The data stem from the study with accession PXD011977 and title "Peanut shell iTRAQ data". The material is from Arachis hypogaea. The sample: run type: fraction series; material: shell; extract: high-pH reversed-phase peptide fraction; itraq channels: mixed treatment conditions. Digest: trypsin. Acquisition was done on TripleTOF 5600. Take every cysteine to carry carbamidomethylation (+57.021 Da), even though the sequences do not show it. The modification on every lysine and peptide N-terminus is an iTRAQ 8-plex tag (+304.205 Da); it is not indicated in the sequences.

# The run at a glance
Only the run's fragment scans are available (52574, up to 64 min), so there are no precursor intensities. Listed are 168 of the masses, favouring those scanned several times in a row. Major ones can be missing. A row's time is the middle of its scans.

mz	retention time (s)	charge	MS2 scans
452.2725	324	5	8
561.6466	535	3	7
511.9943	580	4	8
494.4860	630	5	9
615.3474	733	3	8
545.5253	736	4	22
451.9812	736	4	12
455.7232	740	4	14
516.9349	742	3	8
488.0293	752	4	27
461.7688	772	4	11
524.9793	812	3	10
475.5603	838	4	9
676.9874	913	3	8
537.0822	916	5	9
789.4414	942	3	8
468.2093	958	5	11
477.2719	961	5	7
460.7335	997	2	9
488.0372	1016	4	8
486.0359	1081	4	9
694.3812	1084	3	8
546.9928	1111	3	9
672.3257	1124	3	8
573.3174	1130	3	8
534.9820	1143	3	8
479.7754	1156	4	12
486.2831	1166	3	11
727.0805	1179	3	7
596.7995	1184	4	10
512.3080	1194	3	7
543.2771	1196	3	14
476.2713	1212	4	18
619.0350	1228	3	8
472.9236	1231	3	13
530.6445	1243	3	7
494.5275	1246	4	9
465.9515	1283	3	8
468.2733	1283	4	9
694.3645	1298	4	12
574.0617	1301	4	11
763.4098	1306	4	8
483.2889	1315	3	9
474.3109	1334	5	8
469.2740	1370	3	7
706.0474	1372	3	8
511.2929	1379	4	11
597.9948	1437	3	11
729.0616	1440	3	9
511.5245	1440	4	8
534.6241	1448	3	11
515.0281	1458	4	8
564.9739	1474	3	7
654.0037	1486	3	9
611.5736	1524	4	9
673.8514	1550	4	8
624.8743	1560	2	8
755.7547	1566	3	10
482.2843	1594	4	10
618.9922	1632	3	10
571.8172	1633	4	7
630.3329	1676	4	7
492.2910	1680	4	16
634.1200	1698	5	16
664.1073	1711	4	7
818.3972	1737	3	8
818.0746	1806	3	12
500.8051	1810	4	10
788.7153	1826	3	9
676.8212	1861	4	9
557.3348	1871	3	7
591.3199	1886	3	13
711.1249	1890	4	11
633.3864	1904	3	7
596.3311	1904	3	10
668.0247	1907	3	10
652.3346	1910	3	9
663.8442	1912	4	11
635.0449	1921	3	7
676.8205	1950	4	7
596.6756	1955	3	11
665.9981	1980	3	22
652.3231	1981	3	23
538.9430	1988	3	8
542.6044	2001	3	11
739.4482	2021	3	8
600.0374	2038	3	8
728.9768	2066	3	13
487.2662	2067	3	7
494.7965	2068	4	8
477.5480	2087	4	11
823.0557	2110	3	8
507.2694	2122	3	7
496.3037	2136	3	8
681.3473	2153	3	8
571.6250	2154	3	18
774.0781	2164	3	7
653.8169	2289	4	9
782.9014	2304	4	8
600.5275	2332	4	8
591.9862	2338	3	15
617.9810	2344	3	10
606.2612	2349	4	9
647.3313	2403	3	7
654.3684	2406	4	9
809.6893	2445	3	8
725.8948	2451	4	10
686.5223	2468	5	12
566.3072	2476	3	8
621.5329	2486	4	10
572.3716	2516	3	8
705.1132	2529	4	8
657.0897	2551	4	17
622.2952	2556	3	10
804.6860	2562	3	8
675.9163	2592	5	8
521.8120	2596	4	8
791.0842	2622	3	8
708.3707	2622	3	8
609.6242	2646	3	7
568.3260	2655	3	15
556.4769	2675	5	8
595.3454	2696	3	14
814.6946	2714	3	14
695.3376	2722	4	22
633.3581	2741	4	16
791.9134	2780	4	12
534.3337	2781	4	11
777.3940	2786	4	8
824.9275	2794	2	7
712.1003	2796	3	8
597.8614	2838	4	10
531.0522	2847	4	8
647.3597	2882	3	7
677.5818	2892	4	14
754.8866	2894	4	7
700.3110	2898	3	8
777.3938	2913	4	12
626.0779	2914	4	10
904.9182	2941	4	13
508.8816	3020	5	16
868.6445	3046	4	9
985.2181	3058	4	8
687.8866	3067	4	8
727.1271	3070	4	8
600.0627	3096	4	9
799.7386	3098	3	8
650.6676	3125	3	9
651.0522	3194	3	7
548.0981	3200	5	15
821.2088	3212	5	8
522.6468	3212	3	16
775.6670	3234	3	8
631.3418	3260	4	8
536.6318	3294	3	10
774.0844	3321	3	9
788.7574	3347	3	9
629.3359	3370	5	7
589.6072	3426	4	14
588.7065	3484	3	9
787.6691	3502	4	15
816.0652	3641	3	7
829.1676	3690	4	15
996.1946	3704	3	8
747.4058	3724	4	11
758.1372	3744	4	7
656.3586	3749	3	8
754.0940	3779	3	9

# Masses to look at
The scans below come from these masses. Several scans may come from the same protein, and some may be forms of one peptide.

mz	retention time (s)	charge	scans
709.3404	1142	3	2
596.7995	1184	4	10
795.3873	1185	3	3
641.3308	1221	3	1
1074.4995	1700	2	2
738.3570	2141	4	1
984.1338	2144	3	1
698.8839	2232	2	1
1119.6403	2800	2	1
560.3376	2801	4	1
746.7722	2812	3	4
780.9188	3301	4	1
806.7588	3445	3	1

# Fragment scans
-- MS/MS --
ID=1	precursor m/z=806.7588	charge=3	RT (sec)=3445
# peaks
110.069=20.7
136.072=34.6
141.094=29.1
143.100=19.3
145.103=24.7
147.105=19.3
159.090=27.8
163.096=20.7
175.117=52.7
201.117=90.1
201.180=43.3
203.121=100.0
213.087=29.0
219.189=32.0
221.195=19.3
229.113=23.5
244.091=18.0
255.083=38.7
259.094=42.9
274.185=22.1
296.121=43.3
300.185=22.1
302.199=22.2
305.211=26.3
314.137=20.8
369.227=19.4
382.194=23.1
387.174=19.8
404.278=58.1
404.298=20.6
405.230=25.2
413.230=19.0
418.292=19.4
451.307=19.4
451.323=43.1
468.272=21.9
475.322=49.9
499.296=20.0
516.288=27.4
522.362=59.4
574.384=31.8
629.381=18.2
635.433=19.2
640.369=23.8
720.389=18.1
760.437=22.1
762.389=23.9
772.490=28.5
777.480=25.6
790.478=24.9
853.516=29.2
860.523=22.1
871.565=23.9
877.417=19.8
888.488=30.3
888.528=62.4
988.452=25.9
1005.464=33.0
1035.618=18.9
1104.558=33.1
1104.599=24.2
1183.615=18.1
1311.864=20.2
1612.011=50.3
Assignments:
ion	m/z
y1	175.117
y2	274.185
y3	405.230
y3²⁺	203.121
y9	1104.558
b1	404.278
b2	475.322
b3	574.384
b5	760.437
b6	888.488
y8-NH3	988.452
b9-H2O	1183.615
whole tag	305.211
Match: VAVEGQPESIVQEIETMVR
Estimated probability: 90%

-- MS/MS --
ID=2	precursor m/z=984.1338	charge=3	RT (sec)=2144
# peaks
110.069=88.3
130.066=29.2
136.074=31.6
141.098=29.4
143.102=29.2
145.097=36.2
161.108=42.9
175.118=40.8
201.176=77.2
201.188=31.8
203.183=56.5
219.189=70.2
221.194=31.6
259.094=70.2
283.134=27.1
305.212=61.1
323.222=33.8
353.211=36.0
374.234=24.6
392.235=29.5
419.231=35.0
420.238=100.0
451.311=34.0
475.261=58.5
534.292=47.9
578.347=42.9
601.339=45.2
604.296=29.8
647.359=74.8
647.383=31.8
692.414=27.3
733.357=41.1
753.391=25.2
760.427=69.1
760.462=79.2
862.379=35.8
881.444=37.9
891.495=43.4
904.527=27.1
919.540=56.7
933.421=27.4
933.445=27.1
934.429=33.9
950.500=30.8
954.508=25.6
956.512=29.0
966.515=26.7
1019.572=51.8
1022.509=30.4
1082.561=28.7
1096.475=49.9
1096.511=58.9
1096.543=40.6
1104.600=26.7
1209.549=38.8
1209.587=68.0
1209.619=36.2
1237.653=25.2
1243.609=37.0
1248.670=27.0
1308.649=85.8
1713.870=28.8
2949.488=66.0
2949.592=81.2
Assignments:
ion	m/z
y1	175.118
y5	475.261
y6	604.296
y7	733.357
y8	862.379
y9	933.421
y10	1096.475
y11	1209.587
y12	1308.649
b1	420.238
b3	534.292
b4	647.359
b5	760.462
b6	891.495
imm H	110.069
imm Y	136.074
whole tag	305.212
Match: DGGLLMQLDGNSHVIYAEEEAAGTR
Estimated probability: 99%

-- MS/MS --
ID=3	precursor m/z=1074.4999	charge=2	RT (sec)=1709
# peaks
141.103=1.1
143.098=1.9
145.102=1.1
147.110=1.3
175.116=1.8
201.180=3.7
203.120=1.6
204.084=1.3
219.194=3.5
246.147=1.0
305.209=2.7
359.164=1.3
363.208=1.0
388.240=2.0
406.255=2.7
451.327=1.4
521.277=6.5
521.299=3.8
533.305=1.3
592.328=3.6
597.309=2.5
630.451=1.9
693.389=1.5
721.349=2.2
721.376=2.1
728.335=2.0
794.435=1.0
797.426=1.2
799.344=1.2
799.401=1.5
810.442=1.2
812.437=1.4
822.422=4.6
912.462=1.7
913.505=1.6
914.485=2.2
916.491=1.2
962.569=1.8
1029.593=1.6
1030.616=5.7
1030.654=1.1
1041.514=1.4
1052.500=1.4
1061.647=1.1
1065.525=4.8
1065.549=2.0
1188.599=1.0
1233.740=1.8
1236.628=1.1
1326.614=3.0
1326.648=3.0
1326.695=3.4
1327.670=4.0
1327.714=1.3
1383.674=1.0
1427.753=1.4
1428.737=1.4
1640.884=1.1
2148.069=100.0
Assignments:
ion	m/z
y1	175.116
y3	363.208
y5	597.309
y6	728.335
y8	912.462
y9	1041.514
y12	1326.648
b1	406.255
b2	521.277
b3	592.328
b4	721.376
b5	822.422
p-H2O²⁺	1065.525
p	2148.069
Match: TDAETPSTELAMSFTSR
Estimated probability: 99%

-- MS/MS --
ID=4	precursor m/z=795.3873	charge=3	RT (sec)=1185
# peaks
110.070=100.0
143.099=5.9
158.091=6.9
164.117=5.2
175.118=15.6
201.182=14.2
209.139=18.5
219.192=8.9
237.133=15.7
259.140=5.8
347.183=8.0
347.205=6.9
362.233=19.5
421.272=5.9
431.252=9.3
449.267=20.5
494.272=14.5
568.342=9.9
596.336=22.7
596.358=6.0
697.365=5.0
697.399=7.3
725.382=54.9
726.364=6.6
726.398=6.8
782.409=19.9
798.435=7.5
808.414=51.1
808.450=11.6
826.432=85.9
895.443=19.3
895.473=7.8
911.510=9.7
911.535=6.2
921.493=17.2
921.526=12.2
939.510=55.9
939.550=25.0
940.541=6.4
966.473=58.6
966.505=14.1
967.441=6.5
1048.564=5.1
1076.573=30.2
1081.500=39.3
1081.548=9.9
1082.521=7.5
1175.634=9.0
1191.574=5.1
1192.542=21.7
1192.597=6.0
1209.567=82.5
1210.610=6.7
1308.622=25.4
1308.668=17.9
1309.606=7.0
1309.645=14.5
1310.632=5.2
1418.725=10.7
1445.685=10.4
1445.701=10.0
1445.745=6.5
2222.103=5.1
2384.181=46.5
Assignments:
ion	m/z
y1	175.118
y3	347.205
y4	494.272
y8	895.443
y9	966.473
y10	1081.500
y11	1209.567
y12	1308.622
y13	1445.685
b1	362.233
b2	449.267
b3	596.336
b4	725.382
b5	826.432
b6	939.510
b7	1076.573
b8	1175.634
b10	1418.725
y1-NH3	158.091
y2-NH3	259.140
y11-NH3	1192.542
b2-H2O	431.252
b5-H2O	808.414
b6-H2O	921.493
a2	421.272
a3	568.342
a5	798.435
a6	911.510
p²⁺	1192.597
p	2384.181
int(HV-CO)	209.139
int(HV)	237.133
imm H	110.070
Match: GSFETIHVQDATGNEFATR
Estimated probability: 99%

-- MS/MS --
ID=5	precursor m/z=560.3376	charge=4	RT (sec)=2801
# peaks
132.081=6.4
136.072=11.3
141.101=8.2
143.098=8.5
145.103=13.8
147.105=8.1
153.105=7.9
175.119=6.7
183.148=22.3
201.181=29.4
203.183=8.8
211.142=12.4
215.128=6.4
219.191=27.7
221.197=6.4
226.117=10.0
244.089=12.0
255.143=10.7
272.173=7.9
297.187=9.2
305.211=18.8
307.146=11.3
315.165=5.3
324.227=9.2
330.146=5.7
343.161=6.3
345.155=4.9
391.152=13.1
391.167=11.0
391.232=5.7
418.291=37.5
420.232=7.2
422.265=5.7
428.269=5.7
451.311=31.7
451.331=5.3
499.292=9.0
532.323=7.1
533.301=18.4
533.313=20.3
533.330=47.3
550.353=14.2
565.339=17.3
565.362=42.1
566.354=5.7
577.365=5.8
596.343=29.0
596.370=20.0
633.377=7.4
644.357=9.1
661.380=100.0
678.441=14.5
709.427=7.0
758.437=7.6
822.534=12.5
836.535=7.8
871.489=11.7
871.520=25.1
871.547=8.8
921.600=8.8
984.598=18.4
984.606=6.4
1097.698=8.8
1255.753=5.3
Assignments:
ion	m/z
y1	451.311
y2	565.362
y3	678.441
b1	418.291
b2	533.330
b3	661.380
b4	758.437
b5	871.520
b6	984.606
b7	1097.698
b9	1255.753
b3-NH3	644.357
a3	633.377
int(PII)	324.227
whole tag	305.211
Match: LDQPIILTGFSALNK
Estimated probability: 99%

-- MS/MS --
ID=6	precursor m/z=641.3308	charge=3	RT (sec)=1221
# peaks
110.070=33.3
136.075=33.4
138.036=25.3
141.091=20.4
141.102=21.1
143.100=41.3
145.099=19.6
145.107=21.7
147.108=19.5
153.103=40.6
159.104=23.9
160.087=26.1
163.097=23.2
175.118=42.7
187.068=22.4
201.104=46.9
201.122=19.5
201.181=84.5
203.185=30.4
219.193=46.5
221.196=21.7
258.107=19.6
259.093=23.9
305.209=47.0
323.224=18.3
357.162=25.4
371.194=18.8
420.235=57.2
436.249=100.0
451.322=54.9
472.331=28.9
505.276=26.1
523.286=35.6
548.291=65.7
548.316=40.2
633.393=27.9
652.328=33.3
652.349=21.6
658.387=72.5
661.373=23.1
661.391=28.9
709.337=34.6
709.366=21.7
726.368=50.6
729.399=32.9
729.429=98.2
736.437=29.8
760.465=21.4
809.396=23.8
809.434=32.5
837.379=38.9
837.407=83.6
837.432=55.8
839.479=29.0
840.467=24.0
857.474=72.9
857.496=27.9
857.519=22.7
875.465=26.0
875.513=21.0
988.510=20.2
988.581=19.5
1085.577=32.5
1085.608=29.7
Assignments:
ion	m/z
y1	175.118
y4	472.331
y6	658.387
y7	729.429
y8	857.474
y9	988.510
y10	1085.577
b1	436.249
b2	523.286
b3	652.328
b4	709.337
b5	837.407
y8-H2O	839.479
y8-NH3	840.467
y8-H2O²⁺	420.235
b2-H2O	505.276
int(AGE)	258.107
int(AGEL)	371.194
Match: MSEGQPMQAGELIAR
Estimated probability: 99%

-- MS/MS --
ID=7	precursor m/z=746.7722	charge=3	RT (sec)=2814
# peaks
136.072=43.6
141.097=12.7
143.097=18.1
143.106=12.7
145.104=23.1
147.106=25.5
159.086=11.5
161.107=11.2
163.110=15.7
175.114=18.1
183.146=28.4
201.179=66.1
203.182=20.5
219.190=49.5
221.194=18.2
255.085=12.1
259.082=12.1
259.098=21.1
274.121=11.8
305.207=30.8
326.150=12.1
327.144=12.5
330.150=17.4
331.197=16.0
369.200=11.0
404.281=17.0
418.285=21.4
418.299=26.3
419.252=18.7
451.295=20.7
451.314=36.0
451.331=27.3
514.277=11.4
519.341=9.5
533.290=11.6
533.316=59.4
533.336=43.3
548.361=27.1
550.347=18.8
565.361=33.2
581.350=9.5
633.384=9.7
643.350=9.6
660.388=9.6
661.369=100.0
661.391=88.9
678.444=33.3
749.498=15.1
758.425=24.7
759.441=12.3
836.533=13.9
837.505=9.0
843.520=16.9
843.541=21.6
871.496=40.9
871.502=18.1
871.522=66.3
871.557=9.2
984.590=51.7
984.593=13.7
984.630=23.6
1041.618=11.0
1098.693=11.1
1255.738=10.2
The same neutral mass as scan 5, in a different charge state and at about the same time. Recurring here: scan 5's b3, b4, b5, b6, b9, y1, y2 and y3.
Assignments:
ion	m/z
y1	451.314
y2	565.361
y3	678.444
b1	418.299
b2	533.316
b3	661.391
b4	758.425
b5	871.522
b6	984.593
b9	1255.738
a3	633.384
a5	843.520
Match: LDQPIILTGFSALNK
Estimated probability: 99%

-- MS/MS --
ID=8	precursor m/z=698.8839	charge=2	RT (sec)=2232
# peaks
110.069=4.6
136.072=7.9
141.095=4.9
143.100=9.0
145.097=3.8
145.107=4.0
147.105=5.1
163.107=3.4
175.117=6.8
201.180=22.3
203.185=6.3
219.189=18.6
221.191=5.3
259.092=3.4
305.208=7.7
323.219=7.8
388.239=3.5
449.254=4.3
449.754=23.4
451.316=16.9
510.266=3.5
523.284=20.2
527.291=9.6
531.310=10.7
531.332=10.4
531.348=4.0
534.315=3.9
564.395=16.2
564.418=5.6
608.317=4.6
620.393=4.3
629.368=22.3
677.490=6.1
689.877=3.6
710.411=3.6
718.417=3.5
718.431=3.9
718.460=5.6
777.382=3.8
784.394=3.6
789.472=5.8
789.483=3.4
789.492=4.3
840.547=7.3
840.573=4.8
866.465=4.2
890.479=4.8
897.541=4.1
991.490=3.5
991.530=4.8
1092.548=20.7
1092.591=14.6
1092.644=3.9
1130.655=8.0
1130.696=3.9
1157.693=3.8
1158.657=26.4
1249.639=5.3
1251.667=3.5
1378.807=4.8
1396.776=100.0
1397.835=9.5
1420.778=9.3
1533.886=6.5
Assignments:
ion	m/z
y1	175.117
y5	531.332
y7	777.382
y8	890.479
y9	991.530
b3	620.393
b5	866.465
p-H2O²⁺	689.877
p	1396.776
Match: TTLMDVLSGR
Estimated probability: 90%

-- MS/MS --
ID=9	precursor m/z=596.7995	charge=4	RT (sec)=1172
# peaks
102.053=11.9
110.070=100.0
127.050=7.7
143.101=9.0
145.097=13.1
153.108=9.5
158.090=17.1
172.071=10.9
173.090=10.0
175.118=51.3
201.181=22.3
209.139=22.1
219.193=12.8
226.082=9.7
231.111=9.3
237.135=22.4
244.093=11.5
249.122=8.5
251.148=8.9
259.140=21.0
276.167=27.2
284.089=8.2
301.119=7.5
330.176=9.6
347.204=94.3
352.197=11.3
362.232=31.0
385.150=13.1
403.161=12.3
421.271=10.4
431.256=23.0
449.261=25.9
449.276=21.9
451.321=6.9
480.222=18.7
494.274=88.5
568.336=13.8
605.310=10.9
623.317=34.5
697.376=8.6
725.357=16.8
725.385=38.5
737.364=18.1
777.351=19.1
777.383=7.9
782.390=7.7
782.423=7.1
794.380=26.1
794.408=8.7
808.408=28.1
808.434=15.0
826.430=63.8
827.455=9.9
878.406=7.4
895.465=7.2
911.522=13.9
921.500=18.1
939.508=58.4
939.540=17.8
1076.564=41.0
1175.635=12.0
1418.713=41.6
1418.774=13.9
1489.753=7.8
Same neutral mass as scan 4, in a different charge state and at about the same time. The peaks in common include that scan's b5, b6, b7, b8, b10, y1, y3 and y4.
Assignments:
ion	m/z
y1	175.118
y2	276.167
y3	347.204
y4	494.274
y5	623.317
y6	737.364
y7	794.380
b1	362.232
b2	449.261
b4	725.385
b5	826.430
b6	939.508
b7	1076.564
b8	1175.635
b10	1418.713
b11	1489.753
y1-NH3	158.090
y2-NH3	259.140
y3-NH3	330.176
y5-H2O	605.310
y7-NH3	777.351
y8-NH3	878.406
b2-H2O	431.256
b5-H2O	808.408
b6-H2O	921.500
a2	421.271
a3	568.336
int(AT-CO)	145.097
int(GN)	172.071
int(AT)	173.090
int(HV-CO)	209.139
int(HV)	237.135
int(QD)	244.093
int(IH)	251.148
int(TIH)	352.197
int(HVQD)	480.222
imm H	110.070
Match: GSFETIHVQDATGNEFATR
Estimated probability: 99%

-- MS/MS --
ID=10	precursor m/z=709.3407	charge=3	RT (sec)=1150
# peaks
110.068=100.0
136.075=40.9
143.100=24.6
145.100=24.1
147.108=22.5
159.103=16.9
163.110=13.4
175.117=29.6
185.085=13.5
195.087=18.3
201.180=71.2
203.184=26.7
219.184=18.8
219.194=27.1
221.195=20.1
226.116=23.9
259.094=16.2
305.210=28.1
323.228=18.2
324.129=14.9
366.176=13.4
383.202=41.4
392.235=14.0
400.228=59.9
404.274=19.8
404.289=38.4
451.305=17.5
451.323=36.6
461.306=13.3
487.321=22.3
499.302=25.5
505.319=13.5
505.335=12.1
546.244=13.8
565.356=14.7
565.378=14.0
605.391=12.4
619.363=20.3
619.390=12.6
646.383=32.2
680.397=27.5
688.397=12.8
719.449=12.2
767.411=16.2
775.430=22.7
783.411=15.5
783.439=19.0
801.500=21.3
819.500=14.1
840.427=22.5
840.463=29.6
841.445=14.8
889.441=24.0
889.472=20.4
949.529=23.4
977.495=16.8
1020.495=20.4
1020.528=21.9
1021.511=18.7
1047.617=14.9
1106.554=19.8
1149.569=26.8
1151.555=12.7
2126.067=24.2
Assignments:
ion	m/z
y1	175.117
y3	400.228
y4	499.302
y7	889.441
y8	1020.495
b1	404.274
b2	505.335
b4	783.411
b5	840.427
b6	977.495
b7	1106.554
y3-NH3	383.202
b2-H2O	487.321
int(GHE)	324.129
imm Y	136.075
whole tag	305.210
Match: VTYN[Deamidated]GHEMNEFVPQR
Estimated probability: 98%

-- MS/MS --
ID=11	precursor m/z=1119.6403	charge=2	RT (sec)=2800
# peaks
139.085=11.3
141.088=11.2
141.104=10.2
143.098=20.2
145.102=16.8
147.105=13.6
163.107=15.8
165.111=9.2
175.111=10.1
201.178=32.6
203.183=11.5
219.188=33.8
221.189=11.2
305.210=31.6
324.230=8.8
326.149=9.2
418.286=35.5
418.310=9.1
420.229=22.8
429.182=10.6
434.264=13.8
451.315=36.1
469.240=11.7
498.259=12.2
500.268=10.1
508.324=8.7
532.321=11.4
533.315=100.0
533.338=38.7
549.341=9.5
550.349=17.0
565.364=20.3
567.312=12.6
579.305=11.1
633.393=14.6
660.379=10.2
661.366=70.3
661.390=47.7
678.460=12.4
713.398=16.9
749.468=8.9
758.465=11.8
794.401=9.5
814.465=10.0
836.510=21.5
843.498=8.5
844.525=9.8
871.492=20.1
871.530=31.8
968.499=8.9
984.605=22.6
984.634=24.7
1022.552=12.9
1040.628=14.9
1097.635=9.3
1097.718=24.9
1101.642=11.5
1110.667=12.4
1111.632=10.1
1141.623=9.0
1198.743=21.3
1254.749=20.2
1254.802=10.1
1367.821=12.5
Same neutral mass as scan 7, in a different charge state and at about the same time. The peaks in common include scan 7's b2, b3, b5, b6, y1 and y2.
Assignments:
ion	m/z
y1	451.315
y2	565.364
y4	749.468
y5	836.510
y9	1254.749
y10	1367.821
b2	533.315
b3	661.390
b5	871.530
b6	984.605
b8	1198.743
a3	633.393
p-H2O²⁺	1110.667
int(PII)	324.230
Match: LDQPIILTGFSALNK
Estimated probability: 99%

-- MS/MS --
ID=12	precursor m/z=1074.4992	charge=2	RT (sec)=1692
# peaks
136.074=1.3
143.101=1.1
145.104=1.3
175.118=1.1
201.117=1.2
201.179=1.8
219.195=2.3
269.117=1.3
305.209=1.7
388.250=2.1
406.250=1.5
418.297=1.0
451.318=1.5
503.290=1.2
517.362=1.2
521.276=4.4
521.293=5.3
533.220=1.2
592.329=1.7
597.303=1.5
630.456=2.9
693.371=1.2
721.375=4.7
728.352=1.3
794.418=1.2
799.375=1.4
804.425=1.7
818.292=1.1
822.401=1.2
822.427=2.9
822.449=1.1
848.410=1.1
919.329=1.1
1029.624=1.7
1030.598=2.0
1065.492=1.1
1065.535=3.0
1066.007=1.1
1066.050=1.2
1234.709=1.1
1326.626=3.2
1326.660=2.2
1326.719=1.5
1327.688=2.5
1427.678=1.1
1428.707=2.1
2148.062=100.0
The same precursor as scan 3 and at about the same time. Recurring here: scan 3's b3, b4, b5, y1, y5, y6 and y12.
Assignments:
ion	m/z
y1	175.118
y5	597.303
y6	728.352
y7	799.375
y12	1326.626
y13	1427.678
b2	521.293
b3	592.329
b4	721.375
b5	822.427
b2-H2O	503.290
b5-H2O	804.425
p-H2O²⁺	1065.535
p-NH3²⁺	1066.007
p	2148.062
Match: TDAETPSTELAMSFTSR
Estimated probability: 99%

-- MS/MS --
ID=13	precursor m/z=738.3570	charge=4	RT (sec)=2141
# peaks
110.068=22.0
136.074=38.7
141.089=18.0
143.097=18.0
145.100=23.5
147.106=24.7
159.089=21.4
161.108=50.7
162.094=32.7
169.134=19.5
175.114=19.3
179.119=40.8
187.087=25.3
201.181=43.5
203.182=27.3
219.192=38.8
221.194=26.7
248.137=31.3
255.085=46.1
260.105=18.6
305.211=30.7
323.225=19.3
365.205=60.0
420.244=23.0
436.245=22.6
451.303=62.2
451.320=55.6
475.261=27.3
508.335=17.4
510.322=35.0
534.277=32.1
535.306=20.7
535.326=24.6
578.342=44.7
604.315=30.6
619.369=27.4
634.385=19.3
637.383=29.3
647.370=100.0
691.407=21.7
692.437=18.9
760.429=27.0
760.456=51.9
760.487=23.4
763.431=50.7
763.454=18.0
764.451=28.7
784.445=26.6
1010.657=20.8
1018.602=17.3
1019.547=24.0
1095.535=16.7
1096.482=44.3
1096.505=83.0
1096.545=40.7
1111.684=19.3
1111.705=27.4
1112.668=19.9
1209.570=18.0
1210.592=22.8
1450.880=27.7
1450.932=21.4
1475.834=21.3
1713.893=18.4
The same neutral mass as scan 2, at another charge and at about the same time. Recurring here: that scan's b1, b4, b5, y5, y10 and y11.
Assignments:
ion	m/z
y5	475.261
y6	604.315
y10	1096.482
y11	1209.570
b1	420.244
b3	534.277
b4	647.370
b5	760.456
b7	1019.547
a4	619.369
imm H	110.068
imm Y	136.074
whole tag	305.211
Match: DGGLLMQLDGNSHVIYAEEEAAGTR
Estimated probability: 90%

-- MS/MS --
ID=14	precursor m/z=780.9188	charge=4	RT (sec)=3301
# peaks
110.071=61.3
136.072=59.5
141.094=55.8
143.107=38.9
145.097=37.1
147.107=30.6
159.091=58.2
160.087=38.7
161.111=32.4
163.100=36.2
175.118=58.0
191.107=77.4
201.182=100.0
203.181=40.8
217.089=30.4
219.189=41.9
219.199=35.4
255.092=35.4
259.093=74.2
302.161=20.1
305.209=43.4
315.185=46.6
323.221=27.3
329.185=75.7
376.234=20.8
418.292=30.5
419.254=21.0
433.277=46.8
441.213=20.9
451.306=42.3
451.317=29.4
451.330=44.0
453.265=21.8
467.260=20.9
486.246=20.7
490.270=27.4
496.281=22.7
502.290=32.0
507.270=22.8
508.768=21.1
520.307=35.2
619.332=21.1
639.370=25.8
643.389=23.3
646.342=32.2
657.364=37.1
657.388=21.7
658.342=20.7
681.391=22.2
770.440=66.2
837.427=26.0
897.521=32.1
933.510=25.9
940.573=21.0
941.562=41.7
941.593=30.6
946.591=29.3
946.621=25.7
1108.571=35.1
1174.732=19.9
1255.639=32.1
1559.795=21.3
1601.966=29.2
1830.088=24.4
Assignments:
ion	m/z
y1	451.317
y5	946.591
y7	1174.732
y11	1601.966
y13	1830.088
b1	433.277
b2	520.307
b3	657.364
b3²⁺	329.185
b4	770.440
b5	933.510
b5²⁺	467.260
b9²⁺	646.342
b2-H2O	502.290
b6-H2O²⁺	508.768
imm H	110.071
Match: QSHLYTAADEVINSLLDLRPEK
Estimated probability: 90%

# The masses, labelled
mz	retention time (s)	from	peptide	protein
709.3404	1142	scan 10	VTYN[Deamidated]GHEMNEFVPQR	ABC transporter domain-containing protein (A0A445CPV2)
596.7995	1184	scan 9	GSFETIHVQDATGNEFATR	40S ribosomal protein S4 (A0A444XRT3)
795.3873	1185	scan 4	GSFETIHVQDATGNEFATR	40S ribosomal protein S4 (A0A444XRT3)
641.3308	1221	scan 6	MSEGQPMQAGELIAR	Homomeric acetyl-CoA carboxylase (H6QXH0)
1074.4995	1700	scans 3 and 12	TDAETPSTELAMSFTSR	Homomeric acetyl-CoA carboxylase (H6QXH0)
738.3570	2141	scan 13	DGGLLMQLDGNSHVIYAEEEAAGTR	Homomeric acetyl-CoA carboxylase (H6QXH0)
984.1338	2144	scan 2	DGGLLMQLDGNSHVIYAEEEAAGTR	Homomeric acetyl-CoA carboxylase (H6QXH0)
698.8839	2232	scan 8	TTLMDVLSGR	ABC transporter domain-containing protein (A0A445CPV2)
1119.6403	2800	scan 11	LDQPIILTGFSALNK	Homomeric acetyl-CoA carboxylase (H6QXH0)
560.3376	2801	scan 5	LDQPIILTGFSALNK	Homomeric acetyl-CoA carboxylase (H6QXH0)
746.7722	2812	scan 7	LDQPIILTGFSALNK	Homomeric acetyl-CoA carboxylase (H6QXH0)
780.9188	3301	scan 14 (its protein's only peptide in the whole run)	QSHLYTAADEVINSLLDLRPEK	riboflavin kinase (A0A445DRG8) (rests on one peptide)
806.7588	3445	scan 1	VAVEGQPESIVQEIETMVR	Dynamin-related protein 1E (A0A445CUQ5)

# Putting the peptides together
- Scans 2, 3, 5, 6, 7, 11, 12 and 13: 4 peptides of Homomeric acetyl-CoA carboxylase (H6QXH0). These scans cover residues 638-662, 730-744, 1331-1347 and 1764-1778 of its 2260 residues.
- Scans 8 and 10: 2 peptides of ABC transporter domain-containing protein (Ahy_A06g027807, A0A445CPV2). These scans cover residues 234-248 and 893-902 of its 2840 residues.